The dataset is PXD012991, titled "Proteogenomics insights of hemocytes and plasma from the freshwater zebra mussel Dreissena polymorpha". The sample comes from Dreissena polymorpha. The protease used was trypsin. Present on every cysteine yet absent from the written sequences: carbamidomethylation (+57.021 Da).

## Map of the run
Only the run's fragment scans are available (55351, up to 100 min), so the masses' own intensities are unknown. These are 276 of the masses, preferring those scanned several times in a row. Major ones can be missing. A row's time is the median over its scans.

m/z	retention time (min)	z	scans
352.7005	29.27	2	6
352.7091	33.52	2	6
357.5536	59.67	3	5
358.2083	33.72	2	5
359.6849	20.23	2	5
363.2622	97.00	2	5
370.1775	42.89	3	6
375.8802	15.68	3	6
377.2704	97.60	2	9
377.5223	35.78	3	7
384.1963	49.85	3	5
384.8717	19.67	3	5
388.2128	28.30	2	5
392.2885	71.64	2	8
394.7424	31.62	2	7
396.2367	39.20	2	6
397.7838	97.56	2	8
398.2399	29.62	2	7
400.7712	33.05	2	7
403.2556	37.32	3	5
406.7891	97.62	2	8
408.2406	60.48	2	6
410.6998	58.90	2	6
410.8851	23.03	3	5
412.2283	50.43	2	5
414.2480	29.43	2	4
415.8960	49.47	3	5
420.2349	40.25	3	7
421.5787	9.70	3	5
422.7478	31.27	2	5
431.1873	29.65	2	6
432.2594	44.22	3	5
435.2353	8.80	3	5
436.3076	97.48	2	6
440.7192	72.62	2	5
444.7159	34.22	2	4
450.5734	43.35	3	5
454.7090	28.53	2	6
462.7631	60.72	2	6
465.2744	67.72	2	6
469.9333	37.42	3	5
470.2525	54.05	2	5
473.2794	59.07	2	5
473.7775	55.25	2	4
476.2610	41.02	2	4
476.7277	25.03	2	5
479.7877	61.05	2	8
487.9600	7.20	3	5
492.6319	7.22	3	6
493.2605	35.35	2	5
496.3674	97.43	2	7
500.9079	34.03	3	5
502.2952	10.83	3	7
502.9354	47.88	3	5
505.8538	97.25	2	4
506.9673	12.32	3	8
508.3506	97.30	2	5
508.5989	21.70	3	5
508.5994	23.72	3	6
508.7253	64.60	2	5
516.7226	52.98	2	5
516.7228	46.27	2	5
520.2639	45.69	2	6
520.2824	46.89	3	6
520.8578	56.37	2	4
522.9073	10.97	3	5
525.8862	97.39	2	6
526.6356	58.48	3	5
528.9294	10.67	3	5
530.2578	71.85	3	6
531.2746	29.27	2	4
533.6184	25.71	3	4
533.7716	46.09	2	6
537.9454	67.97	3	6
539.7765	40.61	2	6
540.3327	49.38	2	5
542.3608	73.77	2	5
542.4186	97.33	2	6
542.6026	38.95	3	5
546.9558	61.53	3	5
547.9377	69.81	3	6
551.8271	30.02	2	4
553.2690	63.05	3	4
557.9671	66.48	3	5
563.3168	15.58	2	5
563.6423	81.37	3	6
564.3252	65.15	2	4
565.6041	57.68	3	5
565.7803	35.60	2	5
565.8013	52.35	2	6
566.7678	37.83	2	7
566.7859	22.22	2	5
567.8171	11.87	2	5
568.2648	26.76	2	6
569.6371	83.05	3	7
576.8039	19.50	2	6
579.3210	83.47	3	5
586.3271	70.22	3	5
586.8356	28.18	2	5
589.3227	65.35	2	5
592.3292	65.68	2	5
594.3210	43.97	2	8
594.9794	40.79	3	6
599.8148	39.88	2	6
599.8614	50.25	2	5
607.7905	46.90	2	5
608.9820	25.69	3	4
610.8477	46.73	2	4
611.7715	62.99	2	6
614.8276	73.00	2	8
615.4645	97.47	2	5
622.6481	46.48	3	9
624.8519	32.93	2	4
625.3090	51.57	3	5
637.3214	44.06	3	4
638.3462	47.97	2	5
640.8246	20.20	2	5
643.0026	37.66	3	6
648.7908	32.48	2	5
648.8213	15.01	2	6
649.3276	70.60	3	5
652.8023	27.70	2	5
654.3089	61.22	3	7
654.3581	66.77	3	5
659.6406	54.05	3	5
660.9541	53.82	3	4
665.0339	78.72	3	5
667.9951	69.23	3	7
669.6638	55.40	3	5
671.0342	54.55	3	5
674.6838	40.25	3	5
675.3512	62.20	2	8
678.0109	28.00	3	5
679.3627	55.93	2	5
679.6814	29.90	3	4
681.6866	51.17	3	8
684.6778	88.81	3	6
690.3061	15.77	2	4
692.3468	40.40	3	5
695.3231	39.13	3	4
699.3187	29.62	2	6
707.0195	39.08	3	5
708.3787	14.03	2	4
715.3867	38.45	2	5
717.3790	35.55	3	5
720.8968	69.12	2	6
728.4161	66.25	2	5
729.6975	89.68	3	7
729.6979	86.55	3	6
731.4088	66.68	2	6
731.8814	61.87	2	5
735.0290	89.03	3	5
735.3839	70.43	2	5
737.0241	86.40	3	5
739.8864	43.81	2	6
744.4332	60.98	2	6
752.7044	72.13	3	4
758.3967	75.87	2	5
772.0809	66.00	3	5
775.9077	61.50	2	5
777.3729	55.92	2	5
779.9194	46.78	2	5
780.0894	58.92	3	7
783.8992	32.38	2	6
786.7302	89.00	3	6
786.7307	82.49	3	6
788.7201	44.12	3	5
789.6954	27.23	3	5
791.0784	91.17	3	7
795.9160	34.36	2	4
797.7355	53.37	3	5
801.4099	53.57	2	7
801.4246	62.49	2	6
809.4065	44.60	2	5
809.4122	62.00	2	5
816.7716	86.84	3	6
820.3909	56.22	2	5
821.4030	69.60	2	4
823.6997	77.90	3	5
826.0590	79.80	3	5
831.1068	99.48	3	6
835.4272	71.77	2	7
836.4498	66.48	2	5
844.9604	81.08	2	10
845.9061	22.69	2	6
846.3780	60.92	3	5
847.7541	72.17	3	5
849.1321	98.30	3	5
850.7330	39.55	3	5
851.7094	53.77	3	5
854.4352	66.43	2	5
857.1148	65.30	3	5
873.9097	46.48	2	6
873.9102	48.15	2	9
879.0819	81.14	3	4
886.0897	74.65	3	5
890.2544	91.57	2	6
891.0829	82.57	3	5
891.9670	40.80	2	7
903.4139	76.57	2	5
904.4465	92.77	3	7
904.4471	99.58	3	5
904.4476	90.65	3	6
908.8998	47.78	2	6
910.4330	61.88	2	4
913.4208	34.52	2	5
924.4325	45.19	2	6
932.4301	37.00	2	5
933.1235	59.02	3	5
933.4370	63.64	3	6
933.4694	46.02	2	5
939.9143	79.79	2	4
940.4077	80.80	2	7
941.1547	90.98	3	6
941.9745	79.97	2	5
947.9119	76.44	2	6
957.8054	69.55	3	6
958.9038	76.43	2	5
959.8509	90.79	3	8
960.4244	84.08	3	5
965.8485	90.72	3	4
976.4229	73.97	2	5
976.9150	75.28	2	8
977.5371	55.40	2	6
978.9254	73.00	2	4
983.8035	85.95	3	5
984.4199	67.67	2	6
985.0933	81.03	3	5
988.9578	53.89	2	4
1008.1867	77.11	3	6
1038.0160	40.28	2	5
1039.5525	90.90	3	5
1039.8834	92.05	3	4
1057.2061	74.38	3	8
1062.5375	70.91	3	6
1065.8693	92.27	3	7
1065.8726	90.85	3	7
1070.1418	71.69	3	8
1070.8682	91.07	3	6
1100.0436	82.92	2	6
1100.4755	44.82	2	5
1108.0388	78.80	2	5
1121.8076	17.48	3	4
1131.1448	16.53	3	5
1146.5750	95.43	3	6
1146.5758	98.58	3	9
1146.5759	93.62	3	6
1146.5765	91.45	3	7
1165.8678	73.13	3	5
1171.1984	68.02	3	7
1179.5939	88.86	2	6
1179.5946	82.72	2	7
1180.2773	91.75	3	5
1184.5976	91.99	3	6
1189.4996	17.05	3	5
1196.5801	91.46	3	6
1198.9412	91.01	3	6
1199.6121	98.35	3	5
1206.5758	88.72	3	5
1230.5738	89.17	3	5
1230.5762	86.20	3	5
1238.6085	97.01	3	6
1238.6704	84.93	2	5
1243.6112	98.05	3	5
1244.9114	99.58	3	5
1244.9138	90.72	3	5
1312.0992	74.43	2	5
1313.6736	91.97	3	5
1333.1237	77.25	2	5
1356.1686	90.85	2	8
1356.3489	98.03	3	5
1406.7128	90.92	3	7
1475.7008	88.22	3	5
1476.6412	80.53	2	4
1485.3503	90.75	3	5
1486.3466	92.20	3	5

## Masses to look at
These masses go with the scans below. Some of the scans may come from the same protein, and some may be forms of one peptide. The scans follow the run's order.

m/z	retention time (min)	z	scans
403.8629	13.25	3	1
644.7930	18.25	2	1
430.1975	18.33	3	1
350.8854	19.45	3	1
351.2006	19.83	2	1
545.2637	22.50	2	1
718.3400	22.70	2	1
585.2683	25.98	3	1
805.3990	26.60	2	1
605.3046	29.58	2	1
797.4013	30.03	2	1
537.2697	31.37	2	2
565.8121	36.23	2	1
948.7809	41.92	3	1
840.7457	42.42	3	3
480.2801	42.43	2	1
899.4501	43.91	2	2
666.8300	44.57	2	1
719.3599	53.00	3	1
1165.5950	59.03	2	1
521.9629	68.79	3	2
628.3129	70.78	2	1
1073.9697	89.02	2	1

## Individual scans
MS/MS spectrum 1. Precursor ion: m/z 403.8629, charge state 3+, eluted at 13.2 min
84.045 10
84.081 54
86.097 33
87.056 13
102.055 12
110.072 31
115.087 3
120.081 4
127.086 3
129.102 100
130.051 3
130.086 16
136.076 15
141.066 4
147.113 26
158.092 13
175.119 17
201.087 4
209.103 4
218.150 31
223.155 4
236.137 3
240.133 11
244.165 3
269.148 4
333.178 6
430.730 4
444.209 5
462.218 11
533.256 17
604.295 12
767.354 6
First choice: NAEKYAAEDAK
Probability: 0.99
Annotated peaks: 129.102 y1-H2O | 84.081 Imm-K-NH3 | 218.150 y2 | 147.113 y1 | 533.256 y5 | 130.086 y1-NH3 | 136.076 Imm-Y | 87.056 a1 | 158.092 a2 | 102.055 Imm-E | 604.295 y6 | 462.218 y4 | 84.045 Imm-E-H2O | 767.354 y7 | 333.178 y3 | 444.209 y4-H2O

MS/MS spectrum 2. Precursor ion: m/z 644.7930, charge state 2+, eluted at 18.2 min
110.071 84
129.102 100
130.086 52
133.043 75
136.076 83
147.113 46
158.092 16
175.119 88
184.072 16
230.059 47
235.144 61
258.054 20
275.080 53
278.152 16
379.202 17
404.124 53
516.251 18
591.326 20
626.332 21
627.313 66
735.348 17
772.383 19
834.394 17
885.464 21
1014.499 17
First choice: CNELQQHTMK
Probability: 0.99
Annotated peaks: 129.102 y1-H2O | 110.071 Imm-H | 133.043 a1 | 275.080 b2 | 404.124 b3 | 130.086 y1-NH3 | 147.113 y1 | 885.464 y7 | 258.054 b2-NH3 | 772.383 y6 | 516.251 y4 | 1014.499 y8 | 379.202 y3 | 278.152 y2

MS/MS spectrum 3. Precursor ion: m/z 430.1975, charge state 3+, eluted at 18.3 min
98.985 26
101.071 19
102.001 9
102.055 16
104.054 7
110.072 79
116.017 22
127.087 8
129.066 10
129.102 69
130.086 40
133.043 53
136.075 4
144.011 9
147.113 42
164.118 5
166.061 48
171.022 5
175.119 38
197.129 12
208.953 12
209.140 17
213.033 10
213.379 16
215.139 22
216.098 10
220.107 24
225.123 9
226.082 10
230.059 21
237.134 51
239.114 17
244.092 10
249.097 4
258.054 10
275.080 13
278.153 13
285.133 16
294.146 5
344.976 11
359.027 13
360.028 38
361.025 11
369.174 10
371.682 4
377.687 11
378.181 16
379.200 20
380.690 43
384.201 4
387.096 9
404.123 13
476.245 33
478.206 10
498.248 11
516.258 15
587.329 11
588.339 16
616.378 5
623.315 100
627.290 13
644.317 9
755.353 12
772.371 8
The same neutral mass as scan 2, in a different charge state and at about the same time. Shared peaks include that scan's b2, b3, y1, y2, y3, y4 and y6.
First choice: CNELQQHTMK
Probability: 0.99
Annotated peaks: 110.072 Imm-H | 129.102 y1-H2O | 133.043 a1 | 147.113 y1 | 130.086 y1-NH3 | 379.200 y3 | 101.071 Imm-Q | 378.181 y6-NH3(2+) | 102.055 Imm-E | 516.258 y4 | 627.290 y5-NH3 | 278.153 y2 | 275.080 b2 | 404.123 b3 | 755.353 y6-NH3 | 498.248 y4-H2O | 377.687 y6-H2O(2+) | 258.054 b2-NH3 | 387.096 b3-NH3 | 644.317 y5 | 772.371 y6 | 104.054 Imm-M

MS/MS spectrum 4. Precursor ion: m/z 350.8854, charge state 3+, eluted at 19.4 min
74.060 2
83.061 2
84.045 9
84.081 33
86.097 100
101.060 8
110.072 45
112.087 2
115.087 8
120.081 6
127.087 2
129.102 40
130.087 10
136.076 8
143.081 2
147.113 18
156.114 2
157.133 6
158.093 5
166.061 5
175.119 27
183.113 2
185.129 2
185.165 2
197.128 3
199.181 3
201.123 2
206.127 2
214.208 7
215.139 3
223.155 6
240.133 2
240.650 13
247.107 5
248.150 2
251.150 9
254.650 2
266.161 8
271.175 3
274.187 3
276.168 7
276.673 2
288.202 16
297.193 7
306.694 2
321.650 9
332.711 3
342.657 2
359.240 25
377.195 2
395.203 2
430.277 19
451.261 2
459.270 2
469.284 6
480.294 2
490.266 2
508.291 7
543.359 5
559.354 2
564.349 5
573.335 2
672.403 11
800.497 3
First choice: IHKEIAALR
Probability: 0.99
Annotated peaks: 86.097 Imm-L/I | 110.072 Imm-H | 84.081 Imm-K-NH3 | 175.119 y1 | 359.240 y3 | 430.277 y4 | 288.202 y2 | 672.403 y6 | 251.150 b2 | 84.045 Imm-E-H2O | 266.161 int HK | 115.087 int AA-CO | 508.291 b4 | 157.133 int IA-CO | 223.155 a2 | 469.284 y8(2+) | 543.359 y5 | 158.093 y1-NH3 | 800.497 y7 | 271.175 y2-NH3 | 480.294 a4 | 185.129 int IA | 254.650 b4(2+) | 112.087 Imm-R-NH3 | 395.203 int HKE | 377.195 int HKE-H2O | 143.081 int AA

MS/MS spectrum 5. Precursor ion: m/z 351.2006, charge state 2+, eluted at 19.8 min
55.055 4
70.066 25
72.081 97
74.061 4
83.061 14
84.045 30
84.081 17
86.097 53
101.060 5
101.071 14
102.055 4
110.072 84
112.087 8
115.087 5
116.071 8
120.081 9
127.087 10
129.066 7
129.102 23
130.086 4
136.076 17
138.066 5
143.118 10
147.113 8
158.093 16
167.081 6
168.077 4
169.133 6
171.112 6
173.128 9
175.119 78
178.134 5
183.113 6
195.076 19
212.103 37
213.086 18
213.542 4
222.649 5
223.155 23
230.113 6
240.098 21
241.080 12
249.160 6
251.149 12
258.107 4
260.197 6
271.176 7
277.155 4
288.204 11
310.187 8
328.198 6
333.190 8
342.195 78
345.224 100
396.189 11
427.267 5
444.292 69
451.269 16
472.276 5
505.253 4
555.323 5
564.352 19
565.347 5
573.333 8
First choice: no confident match

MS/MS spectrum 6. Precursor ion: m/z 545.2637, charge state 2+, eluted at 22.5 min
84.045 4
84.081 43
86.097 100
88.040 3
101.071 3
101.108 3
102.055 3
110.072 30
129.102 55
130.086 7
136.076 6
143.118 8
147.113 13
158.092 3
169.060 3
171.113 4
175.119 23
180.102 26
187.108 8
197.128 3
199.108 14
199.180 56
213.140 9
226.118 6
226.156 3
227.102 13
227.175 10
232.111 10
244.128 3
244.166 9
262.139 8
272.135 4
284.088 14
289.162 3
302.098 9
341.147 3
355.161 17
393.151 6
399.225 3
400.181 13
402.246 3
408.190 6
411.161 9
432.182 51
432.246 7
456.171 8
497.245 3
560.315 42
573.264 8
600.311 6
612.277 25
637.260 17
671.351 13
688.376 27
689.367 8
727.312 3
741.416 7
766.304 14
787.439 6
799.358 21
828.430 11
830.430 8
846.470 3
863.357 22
First choice: LIPENDM[Oxidation]NK
Probability: 0.98
Annotated peaks: 86.097 Imm-L/I | 199.180 a2 | 129.102 y1-H2O | 432.182 y7(2+) | 84.081 Imm-K-NH3 | 863.357 y7 | 799.358 y7-CH4SO | 637.260 y5 | 766.304 y6 | 400.181 y7-CH4SO(2+) | 147.113 y1 | 227.175 b2 | 573.264 y5-CH4SO | 456.171 int PEND | 130.086 y1-NH3 | 408.190 y3 | 84.045 Imm-E-H2O | 244.128 y2-NH3 | 102.055 Imm-E | 88.040 Imm-D | 341.147 int PEN | 101.108 Imm-K

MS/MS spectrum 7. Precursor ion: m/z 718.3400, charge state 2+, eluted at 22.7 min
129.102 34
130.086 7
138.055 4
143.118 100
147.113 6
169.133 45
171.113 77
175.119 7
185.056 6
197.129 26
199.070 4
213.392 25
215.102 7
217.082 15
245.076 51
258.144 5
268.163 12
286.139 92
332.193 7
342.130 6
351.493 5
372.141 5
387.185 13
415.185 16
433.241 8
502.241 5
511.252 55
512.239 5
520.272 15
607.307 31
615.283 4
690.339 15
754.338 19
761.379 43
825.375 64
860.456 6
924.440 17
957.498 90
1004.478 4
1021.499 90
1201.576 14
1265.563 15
First choice: AVDEPVAM[Oxidation]SSTGQK
Probability: 0.99
Annotated peaks: 143.118 a2 | 286.139 b3 | 957.498 y10-CH4SO | 1021.499 y10 | 171.113 b2 | 825.375 y8 | 511.252 y10(2+) | 245.076 int DE | 169.133 int PV-CO | 761.379 y8-CH4SO | 129.102 y1-H2O | 607.307 y6 | 197.129 int PV | 754.338 y7 | 924.440 y9 | 415.185 b4 | 1265.563 y12 | 217.082 int DE-CO | 690.339 y7-CH4SO | 520.272 y5 | 1201.576 y12-CH4SO | 387.185 a4 | 268.163 int PVA | 433.241 y4 | 130.086 y1-NH3 | 215.102 int VD | 332.193 y3 | 147.113 y1 | 342.130 int DEP | 502.241 y10-H2O(2+) | 258.144 a3 | 512.239 b5 | 1004.478 y10-NH3

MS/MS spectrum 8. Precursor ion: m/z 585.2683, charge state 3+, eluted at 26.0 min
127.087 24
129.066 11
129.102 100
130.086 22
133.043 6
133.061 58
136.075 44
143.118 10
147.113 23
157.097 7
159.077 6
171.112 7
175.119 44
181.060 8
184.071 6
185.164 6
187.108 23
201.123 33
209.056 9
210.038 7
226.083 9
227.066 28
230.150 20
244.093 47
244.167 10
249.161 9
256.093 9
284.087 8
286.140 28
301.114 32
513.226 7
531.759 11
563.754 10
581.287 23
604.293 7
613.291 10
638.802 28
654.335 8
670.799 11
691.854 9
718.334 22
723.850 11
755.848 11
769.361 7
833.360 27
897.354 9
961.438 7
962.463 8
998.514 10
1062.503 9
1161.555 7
First choice: DQGIDVTKDNM[Oxidation]AM[Oxidation]QR
Probability: 0.99
Annotated peaks: 244.093 b2 | 175.119 y1 | 301.114 b3 | 227.066 b2-NH3 | 638.802 y11-CH4SO(2+) | 286.140 int GID | 833.360 y7-CH4SO | 581.287 y10-CH4SO(2+) | 718.334 y12-H2O(2+) | 755.848 y13(2+) | 670.799 y11(2+) | 723.850 y13-CH4SO(2+) | 563.754 y9(2+) | 613.291 y10(2+) | 1062.503 y9-CH4SO | 897.354 y7 | 226.083 b2-H2O | 284.087 b3-NH3 | 513.226 y8(2+)

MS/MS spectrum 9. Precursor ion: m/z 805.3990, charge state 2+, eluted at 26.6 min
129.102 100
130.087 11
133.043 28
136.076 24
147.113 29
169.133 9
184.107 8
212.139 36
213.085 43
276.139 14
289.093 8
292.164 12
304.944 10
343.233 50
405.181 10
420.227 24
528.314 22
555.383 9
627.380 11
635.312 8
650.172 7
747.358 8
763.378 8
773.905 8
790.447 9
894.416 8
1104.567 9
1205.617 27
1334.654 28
First choice: M[Oxidation]KETAENYVGQPVK
Probability: 0.99
Annotated peaks: 129.102 y1-H2O | 343.233 y3 | 212.139 b2-CH4SO | 147.113 y1 | 1334.654 y12 | 1205.617 y11 | 136.076 Imm-Y | 528.314 y5 | 276.139 b2 | 627.380 y6 | 130.087 y1-NH3 | 405.181 b3 | 1104.567 y10 | 790.447 y7

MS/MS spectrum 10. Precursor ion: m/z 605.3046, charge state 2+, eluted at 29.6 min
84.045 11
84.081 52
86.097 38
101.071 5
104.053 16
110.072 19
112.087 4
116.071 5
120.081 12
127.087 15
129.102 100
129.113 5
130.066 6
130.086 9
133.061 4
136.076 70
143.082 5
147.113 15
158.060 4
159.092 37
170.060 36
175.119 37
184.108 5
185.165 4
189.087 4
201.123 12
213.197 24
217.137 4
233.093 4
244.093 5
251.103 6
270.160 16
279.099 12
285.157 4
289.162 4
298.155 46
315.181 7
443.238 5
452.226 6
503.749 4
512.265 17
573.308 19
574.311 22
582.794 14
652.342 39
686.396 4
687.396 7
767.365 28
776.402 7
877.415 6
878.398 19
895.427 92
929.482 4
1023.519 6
First choice: WKQDSLYNR
Probability: 0.99
Annotated peaks: 895.427 y7 | 136.076 Imm-Y | 84.081 Imm-K-NH3 | 298.155 b2-NH3 | 652.342 y5 | 86.097 Imm-L/I | 159.092 Imm-W | 175.119 y1 | 767.365 y6 | 878.398 y7-NH3 | 512.265 y8(2+) | 201.123 int SL | 84.045 Imm-Q-NH3 | 315.181 b2 | 452.226 y3 | 877.415 y7-H2O | 1023.519 y8 | 129.113 Imm-R | 244.093 int QD | 443.238 b3 | 101.071 Imm-Q | 503.749 y8-NH3(2+) | 112.087 Imm-R-NH3 | 289.162 y2

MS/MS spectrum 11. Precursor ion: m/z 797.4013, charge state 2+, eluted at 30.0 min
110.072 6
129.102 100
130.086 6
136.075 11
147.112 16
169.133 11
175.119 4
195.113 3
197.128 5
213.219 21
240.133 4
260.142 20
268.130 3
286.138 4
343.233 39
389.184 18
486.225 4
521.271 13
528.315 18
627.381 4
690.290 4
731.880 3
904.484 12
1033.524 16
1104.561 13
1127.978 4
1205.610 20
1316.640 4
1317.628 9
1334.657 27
Relative to scan 9, this peptide measures about 16.00 Da lighter. The peaks in common include that scan's y1, y3, y5, y6, y10, y11 and y12. Shifted by that mass: scan 9's b2 to 260.142, b3 to 389.184.
First choice: MKETAENYVGQPVK
Probability: 0.99
Annotated peaks: 129.102 y1-H2O | 343.233 y3 | 1334.657 y12 | 260.142 b2 | 1205.610 y11 | 528.315 y5 | 389.184 b3 | 147.112 y1 | 1033.524 y9 | 1104.561 y10 | 904.484 y8 | 169.133 int PV-CO | 136.075 Imm-Y | 1317.628 y12-NH3 | 130.086 y1-NH3 | 197.128 int PV | 1316.640 y12-H2O | 627.381 y6 | 731.880 y13(2+)

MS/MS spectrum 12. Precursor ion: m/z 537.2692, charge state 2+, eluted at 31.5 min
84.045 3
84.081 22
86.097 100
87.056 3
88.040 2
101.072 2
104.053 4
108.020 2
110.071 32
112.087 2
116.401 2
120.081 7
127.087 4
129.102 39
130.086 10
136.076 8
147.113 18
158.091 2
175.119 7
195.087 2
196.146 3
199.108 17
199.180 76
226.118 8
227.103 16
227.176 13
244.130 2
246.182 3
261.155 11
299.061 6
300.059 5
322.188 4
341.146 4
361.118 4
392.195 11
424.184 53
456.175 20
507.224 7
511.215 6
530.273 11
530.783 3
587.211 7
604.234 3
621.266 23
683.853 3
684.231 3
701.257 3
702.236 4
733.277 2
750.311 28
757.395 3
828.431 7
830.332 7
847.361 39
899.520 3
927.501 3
Compared with scan 6, this peptide measures about 15.99 Da lighter. The peaks in common include that scan's b2 and y1. Moved by the same mass, divided by the ion's charge: that scan's y3 to 392.195, y5 to 621.266, y6 to 750.311, y7 to 847.361, y7(2+) to 424.184.
First choice: LIPENDMNK
Probability: 0.99
Annotated peaks: 86.097 Imm-L/I | 199.180 a2 | 424.184 y7(2+) | 847.361 y7 | 129.102 y1-H2O | 750.311 y6 | 621.266 y5 | 84.081 Imm-K-NH3 | 456.175 int PEND | 147.113 y1 | 199.108 int PE-CO | 227.103 int PE | 227.176 b2 | 261.155 y2 | 392.195 y3 | 130.086 y1-NH3 | 830.332 y7-NH3 | 587.211 int PENDM | 507.224 y4 | 361.118 int NDM | 341.146 int PEN | 104.053 Imm-M | 84.045 Imm-E-H2O | 701.257 int PENDMN | 87.056 Imm-N | 604.234 y5-NH3 | 733.277 y6-NH3 | 244.130 y2-NH3 | 88.040 Imm-D

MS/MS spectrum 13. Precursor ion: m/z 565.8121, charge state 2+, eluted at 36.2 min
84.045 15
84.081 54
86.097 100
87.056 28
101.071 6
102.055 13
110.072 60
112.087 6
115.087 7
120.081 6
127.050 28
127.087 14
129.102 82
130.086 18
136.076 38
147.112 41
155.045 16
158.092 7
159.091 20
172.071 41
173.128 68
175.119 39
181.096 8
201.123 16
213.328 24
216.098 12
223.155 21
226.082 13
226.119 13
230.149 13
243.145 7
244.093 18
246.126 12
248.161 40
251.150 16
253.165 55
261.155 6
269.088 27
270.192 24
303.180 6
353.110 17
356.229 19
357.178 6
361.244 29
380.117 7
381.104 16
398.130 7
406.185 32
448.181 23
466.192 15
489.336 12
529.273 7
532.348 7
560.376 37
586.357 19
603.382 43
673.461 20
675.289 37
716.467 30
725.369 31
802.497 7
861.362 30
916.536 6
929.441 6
First choice: GNNEIAK[Carbamyl]ITK
Probability: 0.90
Annotated peaks: 86.097 Imm-L/I | 129.102 y1-H2O | 84.081 Imm-K-NH3 | 603.382 y5 | 147.112 y1 | 172.071 b2 | 248.161 y2 | 716.467 y6 | 361.244 y3 | 87.056 Imm-N | 269.088 b3-NH3 | 356.229 int IAK[Carbamyl] | 586.357 y5-NH3 | 130.086 y1-NH3 | 155.045 b2-NH3 | 84.045 Imm-E-H2O | 102.055 Imm-E | 230.149 y2-H2O | 398.130 b4-NH3 | 532.348 y4 | 357.178 int NEI

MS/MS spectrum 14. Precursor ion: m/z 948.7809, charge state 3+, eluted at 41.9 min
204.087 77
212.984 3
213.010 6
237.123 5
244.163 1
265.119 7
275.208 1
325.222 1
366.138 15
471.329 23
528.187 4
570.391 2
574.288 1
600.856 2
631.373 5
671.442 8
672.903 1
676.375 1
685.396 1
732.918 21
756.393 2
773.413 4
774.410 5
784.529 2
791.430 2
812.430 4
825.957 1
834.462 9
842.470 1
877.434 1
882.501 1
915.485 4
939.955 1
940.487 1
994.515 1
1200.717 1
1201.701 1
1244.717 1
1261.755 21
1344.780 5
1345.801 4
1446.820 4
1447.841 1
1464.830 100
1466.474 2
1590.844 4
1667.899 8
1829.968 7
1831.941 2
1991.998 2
First choice: TYVN[Glycan:HexNAc3Hex6]ITVPVKK selected as M+1
Probability: 0.90
Annotated peaks: 1464.830 Y1 | 204.087 HexNAc | 471.329 y4 | 1261.755 Y0 | 732.918 Y1(2+) | 366.138 HexHexNAc | 834.462 Y2(2+) | 1667.899 Y2 | 671.442 y6 | 1829.968 Y3 | 265.119 b2 | 774.410 b7-NH3 | 237.123 a2 | 631.373 Y0(2+) | 773.413 b7-H2O | 528.187 Hex2HexNAc | 915.485 Y3(2+) | 1991.998 Y4 | 784.529 y7 | 791.430 b7 | 325.222 int PVK | 574.288 b5-NH3 | 275.208 y2

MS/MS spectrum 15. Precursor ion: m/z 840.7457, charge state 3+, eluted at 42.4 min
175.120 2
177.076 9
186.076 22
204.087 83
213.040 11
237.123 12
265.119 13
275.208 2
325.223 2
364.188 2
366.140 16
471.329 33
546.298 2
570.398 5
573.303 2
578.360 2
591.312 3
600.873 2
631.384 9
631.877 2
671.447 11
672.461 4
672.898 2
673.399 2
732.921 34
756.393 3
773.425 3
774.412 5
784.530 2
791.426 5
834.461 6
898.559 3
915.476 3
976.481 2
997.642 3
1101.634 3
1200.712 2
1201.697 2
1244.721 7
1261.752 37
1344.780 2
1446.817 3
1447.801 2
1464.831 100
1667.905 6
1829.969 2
First choice: TYVNITVPVKK plus an N-glycan near 1257 Da; its composition is open, taking the precursor as the M+1 isotope peak
Probability: 0.90
Annotated peaks: 1464.831 Y1 | 204.087 HexNAc | 1261.752 Y0 | 732.921 Y1(2+) | 471.329 y4 | 186.076 HexNAc-H2O | 366.140 HexHexNAc | 265.119 b2 | 237.123 a2 | 671.447 y6 | 631.384 Y0(2+) | 834.461 Y2(2+) | 1667.905 Y2 | 570.398 y5 | 774.412 b7-NH3 | 791.426 b7 | 773.425 b7-H2O | 997.642 y9 | 591.312 b5 | 325.223 int PVK | 275.208 y2 | 364.188 b3 | 1829.969 Y3 | 784.530 y7 | 573.303 b5-H2O

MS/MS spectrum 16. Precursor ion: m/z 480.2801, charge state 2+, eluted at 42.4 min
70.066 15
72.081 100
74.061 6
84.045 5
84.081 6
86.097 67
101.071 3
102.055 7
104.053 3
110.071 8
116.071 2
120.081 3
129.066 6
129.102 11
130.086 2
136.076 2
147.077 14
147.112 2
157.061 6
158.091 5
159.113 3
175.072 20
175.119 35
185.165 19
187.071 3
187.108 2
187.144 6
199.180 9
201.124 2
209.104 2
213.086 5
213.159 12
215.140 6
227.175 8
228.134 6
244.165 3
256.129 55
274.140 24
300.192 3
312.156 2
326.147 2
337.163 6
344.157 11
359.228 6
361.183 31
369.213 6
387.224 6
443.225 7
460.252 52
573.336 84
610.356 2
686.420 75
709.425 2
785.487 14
First choice: SSVILVGER
Probability: 0.99
Annotated peaks: 72.081 Imm-V | 573.336 y5 | 686.420 y6 | 86.097 Imm-L/I | 256.129 b3-H2O | 460.252 y4 | 175.119 y1 | 361.183 y3 | 274.140 b3 | 175.072 b2 | 185.165 int VI-CO | 147.077 a2 | 785.487 y7 | 213.159 int VI | 344.157 y3-NH3 | 199.180 int IL-CO | 227.175 int IL | 443.225 y4-NH3 | 102.055 Imm-E | 387.224 b4 | 369.213 b4-H2O | 359.228 a4 | 157.061 b2-H2O | 84.045 Imm-E-H2O | 158.091 y1-NH3 | 159.113 int SV-CO | 187.071 int GE | 300.192 int SVI | 187.108 int SV

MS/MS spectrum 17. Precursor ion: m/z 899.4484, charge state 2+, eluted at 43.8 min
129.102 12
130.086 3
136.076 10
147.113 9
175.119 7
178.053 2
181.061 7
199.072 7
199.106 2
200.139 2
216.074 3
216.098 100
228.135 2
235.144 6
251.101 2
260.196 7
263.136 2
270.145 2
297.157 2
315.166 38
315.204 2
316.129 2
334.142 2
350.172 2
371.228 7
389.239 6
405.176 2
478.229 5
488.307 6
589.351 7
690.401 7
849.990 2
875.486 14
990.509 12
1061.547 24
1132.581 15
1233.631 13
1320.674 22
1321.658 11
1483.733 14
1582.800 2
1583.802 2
First choice: SQVYSTAADGQTTVEIK
Probability: 0.99
Annotated peaks: 216.098 b2 | 315.166 b3 | 1061.547 y10 | 1320.674 y13 | 1132.581 y11 | 1483.733 y14 | 875.486 y8 | 1233.631 y12 | 129.102 y1-H2O | 990.509 y9 | 136.076 Imm-Y | 147.113 y1 | 199.072 b2-NH3 | 371.228 y3-H2O | 260.196 y2 | 589.351 y5 | 690.401 y6 | 235.144 int VY-CO | 389.239 y3 | 488.307 y4 | 478.229 b4 | 130.086 y1-NH3 | 1583.802 y15+i | 297.157 b3-H2O | 350.172 int VYS | 263.136 int VY | 1582.800 y15 | 251.101 int YS | 200.139 int QV-CO | 228.135 int QV

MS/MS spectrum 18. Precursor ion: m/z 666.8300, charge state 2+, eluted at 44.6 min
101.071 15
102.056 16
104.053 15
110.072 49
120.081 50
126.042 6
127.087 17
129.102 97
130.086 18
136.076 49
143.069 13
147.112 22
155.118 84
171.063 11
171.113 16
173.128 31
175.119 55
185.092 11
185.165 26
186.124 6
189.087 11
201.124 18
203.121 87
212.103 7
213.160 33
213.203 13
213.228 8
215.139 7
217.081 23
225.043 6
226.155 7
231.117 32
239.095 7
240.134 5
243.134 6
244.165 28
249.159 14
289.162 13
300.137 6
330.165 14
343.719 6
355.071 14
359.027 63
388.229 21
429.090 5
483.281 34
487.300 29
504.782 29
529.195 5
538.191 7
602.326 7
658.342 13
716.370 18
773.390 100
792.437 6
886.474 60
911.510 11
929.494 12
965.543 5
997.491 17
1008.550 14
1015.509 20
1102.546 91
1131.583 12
First choice: VMSELGNDVVNR
Probability: 0.99
Annotated peaks: 773.390 y7 | 1102.546 y10 | 203.121 a2 | 886.474 y8 | 175.119 y1 | 231.117 b2 | 487.300 y4 | 388.229 y3 | 1015.509 y9 | 716.370 y6 | 102.056 Imm-E | 104.053 Imm-M | 330.165 int SEL | 289.162 y2 | 602.326 y5 | 300.137 b3-H2O

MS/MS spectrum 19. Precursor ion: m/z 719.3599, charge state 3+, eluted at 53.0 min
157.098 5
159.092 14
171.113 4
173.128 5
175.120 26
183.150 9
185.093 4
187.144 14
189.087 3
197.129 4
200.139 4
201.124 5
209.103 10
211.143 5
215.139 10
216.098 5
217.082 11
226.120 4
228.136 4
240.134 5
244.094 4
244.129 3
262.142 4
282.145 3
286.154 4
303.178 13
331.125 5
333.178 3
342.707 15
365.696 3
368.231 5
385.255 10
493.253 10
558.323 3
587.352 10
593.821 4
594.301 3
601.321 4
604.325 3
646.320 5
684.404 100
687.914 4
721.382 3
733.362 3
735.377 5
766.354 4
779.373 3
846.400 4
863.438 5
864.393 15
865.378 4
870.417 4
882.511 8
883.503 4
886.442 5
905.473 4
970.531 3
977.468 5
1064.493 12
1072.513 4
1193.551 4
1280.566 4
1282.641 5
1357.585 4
First choice: ITNEKYDYTDNIPTTPLR selected as M+2
Probability: 0.50
Alternative assignments: ITNEKYDYTDN[Deamidated]IPTTPLR selected as M+1 0.35
A deamidated peptide is hard to tell from a heavier isotope of the unmodified one.
Annotated peaks, taking the likeliest candidate: 684.404 y6 | 175.120 y1 | 342.707 y6(2+) | 187.144 a2 | 217.082 int TD | 587.352 y5 | 215.139 b2 | 385.255 y3 | 183.150 int IP-CO | 211.143 int IP | 216.098 int TN | 368.231 y3-NH3 | 331.125 int TDN | 1357.585 b11 | 244.094 int NE | 228.136 int NI | 200.139 int NI-CO | 846.400 b7-H2O | 197.129 b2-H2O | 189.087 int TD-CO

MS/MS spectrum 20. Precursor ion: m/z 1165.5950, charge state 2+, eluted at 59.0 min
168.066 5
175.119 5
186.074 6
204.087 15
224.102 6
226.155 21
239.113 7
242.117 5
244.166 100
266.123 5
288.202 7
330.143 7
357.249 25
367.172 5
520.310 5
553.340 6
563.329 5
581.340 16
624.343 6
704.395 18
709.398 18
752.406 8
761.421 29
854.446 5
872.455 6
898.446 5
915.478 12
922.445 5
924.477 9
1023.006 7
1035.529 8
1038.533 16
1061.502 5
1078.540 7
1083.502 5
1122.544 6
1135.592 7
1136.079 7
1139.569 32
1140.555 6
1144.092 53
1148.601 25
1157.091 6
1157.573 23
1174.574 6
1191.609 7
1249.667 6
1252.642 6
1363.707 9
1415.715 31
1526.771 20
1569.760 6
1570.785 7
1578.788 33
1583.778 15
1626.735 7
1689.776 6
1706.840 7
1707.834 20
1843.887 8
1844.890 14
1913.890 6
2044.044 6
First choice: [Carbamyl]-KTITHQYYITNYGPSYLPK
Probability: 0.75
Alternative assignments: K[Carbamyl]TITHQYYITNYGPSYLPK 0.10
Positional isomers that this scan does not fully resolve.
Annotated peaks, taking the likeliest candidate: 244.166 y2 | 1578.788 y13 | 1139.569 y10 | 1415.715 y12 | 761.421 y7 | 357.249 y3 | 226.155 y2-H2O | 704.395 y6 | 1038.533 y9 | 1844.890 y15+i | 915.478 b7 | 924.477 y8 | 1843.887 y15 | 752.406 b6 | 1078.540 b8 | 1191.609 b9 | 1706.840 y14 | 239.113 int TH | 1252.642 y11 | 1157.091 prec-NH3(2+) | 1122.544 y10-NH3 | 1569.760 b12 | 1174.574 b9-NH3 | 624.343 b5 | 1061.502 b8-NH3 | 922.445 y15(2+) | 898.446 b7-NH3 | 266.123 int HQ | 367.172 int THQ | 520.310 y4

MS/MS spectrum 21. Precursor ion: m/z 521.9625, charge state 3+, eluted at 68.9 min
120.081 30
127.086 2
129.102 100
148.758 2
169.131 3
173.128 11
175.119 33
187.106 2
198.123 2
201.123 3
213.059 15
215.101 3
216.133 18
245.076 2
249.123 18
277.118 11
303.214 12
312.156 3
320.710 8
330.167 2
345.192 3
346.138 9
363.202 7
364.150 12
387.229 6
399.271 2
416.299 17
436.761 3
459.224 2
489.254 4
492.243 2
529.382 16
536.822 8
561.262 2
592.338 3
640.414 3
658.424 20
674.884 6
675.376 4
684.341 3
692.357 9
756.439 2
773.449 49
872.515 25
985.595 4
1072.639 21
First choice: SKFESLVDELIKR
Probability: 0.99
Annotated peaks: 773.449 y6 | 175.119 y1 | 120.081 Imm-F | 872.515 y7 | 1072.639 y9 | 658.424 y5 | 216.133 b2 | 249.123 int FE-CO | 416.299 y3 | 529.382 y4 | 303.214 y2 | 364.150 int FES | 173.128 int SL-CO | 277.118 int FE | 692.357 b6 | 346.138 int FES-H2O | 536.822 y9(2+) | 320.710 y5-H2O(2+) | 363.202 b3 | 387.229 y6(2+) | 674.884 y11(2+) | 985.595 y8 | 436.761 y7(2+) | 312.156 int ESL-H2O | 201.123 int SL | 640.414 y5-H2O | 592.338 y10-H2O(2+) | 345.192 b3-H2O | 215.101 int VD | 399.271 y3-NH3 | 561.262 b5-H2O | 492.243 b4 | 330.167 int ESL | 245.076 int DE | 198.123 b2-H2O | 187.106 int VD-CO

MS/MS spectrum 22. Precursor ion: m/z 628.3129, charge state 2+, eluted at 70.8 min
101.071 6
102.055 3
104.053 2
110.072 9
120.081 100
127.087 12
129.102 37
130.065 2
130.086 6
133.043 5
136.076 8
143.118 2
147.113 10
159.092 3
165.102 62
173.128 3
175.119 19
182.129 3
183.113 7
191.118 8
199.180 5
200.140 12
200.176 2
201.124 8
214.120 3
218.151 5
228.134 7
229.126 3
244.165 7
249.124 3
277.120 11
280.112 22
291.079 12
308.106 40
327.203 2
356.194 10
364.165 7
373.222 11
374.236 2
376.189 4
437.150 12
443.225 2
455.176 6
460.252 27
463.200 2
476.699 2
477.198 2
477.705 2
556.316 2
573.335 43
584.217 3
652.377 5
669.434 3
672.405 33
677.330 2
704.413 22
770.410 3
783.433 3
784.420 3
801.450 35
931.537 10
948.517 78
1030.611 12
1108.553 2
First choice: FCFEVLSPTR
Probability: 0.99
Annotated peaks: 120.081 Imm-F | 948.517 y8 | 573.335 y5 | 308.106 b2 | 801.450 y7 | 672.405 y6 | 460.252 y4 | 280.112 a2 | 175.119 y1 | 437.150 int CFE | 373.222 y3 | 277.120 int FE | 356.194 y3-NH3 | 201.124 int LS | 183.113 int LS-H2O | 455.176 b3 | 133.043 Imm-C(cam) | 376.189 int FEV | 249.124 int FE-CO | 784.420 y7-NH3 | 102.055 Imm-E | 584.217 b4 | 173.128 int LS-CO | 783.433 y7-H2O | 443.225 y4-NH3 | 1108.553 y9 | 556.316 y5-NH3

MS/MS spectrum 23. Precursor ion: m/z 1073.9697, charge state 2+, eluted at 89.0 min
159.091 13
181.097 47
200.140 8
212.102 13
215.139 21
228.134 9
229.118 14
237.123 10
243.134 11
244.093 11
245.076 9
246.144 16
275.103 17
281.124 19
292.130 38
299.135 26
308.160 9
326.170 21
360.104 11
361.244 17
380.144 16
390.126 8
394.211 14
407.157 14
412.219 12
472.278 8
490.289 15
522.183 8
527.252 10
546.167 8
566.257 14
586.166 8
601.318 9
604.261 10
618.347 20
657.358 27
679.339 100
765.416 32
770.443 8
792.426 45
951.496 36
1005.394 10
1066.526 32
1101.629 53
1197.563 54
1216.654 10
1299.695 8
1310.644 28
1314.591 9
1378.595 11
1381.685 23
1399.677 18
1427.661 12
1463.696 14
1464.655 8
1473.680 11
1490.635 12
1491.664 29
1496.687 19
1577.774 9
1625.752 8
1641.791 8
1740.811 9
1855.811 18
First choice: YQDDEDALMDWFQETIK
Probability: 0.99
Annotated peaks: 1197.563 y9 | 292.130 b2 | 951.496 y7 | 1066.526 y8 | 765.416 y6 | 1310.644 y10 | 1381.685 y11 | 618.347 y5 | 1855.811 y15 | 361.244 y3 | 275.103 b2-NH3 | 490.289 y4 | 407.157 b3 | 159.091 Imm-W | 360.104 int DDE | 601.318 y5-NH3 | 1625.752 y13 | 522.183 b4 | 472.278 y4-H2O | 390.126 b3-NH3

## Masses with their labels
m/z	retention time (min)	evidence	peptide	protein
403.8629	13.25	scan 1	NAEKYAAEDAK	Uncharacterized protein (A0A9D4EY43)
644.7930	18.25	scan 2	CNELQQHTMK	Uncharacterized protein (A0A9D4EY43)
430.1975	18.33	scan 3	CNELQQHTMK	Uncharacterized protein (A0A9D4EY43)
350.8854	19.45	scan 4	IHKEIAALR	Uncharacterized protein (A0A9D4EY43)
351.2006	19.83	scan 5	unassigned	-
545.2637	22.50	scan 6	LIPENDM[Oxidation]NK	Integrin alpha third immunoglobulin-like domain-containing protein (A0A9D3Y2B4)
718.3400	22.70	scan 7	AVDEPVAM[Oxidation]SSTGQK	Integrin alpha third immunoglobulin-like domain-containing protein (A0A9D3Y2B4)
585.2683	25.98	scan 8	DQGIDVTKDNM[Oxidation]AM[Oxidation]QR	Uncharacterized protein (A0A9D4EY43)
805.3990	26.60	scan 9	M[Oxidation]KETAENYVGQPVK	Uncharacterized protein (A0A9D4EY43)
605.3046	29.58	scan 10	WKQDSLYNR	Integrin alpha third immunoglobulin-like domain-containing protein (A0A9D3Y2B4)
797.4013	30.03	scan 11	MKETAENYVGQPVK	Uncharacterized protein (A0A9D4EY43)
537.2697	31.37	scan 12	LIPENDMNK	Integrin alpha third immunoglobulin-like domain-containing protein (A0A9D3Y2B4)
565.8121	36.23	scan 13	GNNEIAK[Carbamyl]ITK	Integrin alpha third immunoglobulin-like domain-containing protein (A0A9D3Y2B4)
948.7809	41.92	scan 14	TYVN[Glycan:HexNAc3Hex6]ITVPVKK selected as M+1	Integrin alpha third immunoglobulin-like domain-containing protein (A0A9D3Y2B4)
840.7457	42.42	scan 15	TYVNITVPVKK plus an N-glycan near 1257 Da; its composition is open, taking the precursor as the M+1 isotope peak	Integrin alpha third immunoglobulin-like domain-containing protein (A0A9D3Y2B4)
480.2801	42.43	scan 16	SSVILVGER	Integrin alpha third immunoglobulin-like domain-containing protein (A0A9D3Y2B4)
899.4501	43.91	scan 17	SQVYSTAADGQTTVEIK	Uncharacterized protein (A0A9D4EY43)
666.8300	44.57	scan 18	VMSELGNDVVNR	Uncharacterized protein (A0A9D4K1F3)
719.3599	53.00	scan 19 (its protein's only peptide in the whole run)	ITNEKYDYTDNIPTTPLR selected as M+2 (uncertain)	WH1 domain-containing protein (A0A9D4I0E7) (rests on one peptide)
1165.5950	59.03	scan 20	[Carbamyl]-KTITHQYYITNYGPSYLPK (site uncertain)	Integrin alpha third immunoglobulin-like domain-containing protein (A0A9D3Y2B4)
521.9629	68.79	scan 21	SKFESLVDELIKR	Uncharacterized protein (A0A9D4EY43)
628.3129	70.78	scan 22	FCFEVLSPTR	Uncharacterized protein (A0A9D4K1F3)
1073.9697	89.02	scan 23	YQDDEDALMDWFQETIK	Tetraspanin (A0A9D4EVY7)

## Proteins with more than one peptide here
- Scans 1, 2, 3, 4, 8, 9, 11, 17 and 21: 7 peptides of Uncharacterized protein (DPMN_167084, A0A9D4EY43). These scans cover residues 176-189, 295-309, 351-363, 471-487, 566-576, 613-621 and 639-648 of its 686 residues.
- Scans 6, 7, 10, 12, 13, 14, 15, 16 and 20: 7 peptides of Integrin alpha third immunoglobulin-like domain-containing protein (DPMN_191444, A0A9D3Y2B4). These scans cover residues 15-23, 106-114, 175-214, 257-270 and 407-415 of its 445 residues.
- Scans 18 and 22: 2 peptides of Uncharacterized protein (DPMN_130619, A0A9D4K1F3). These scans cover residues 88-97 and 239-250 of its 582 residues.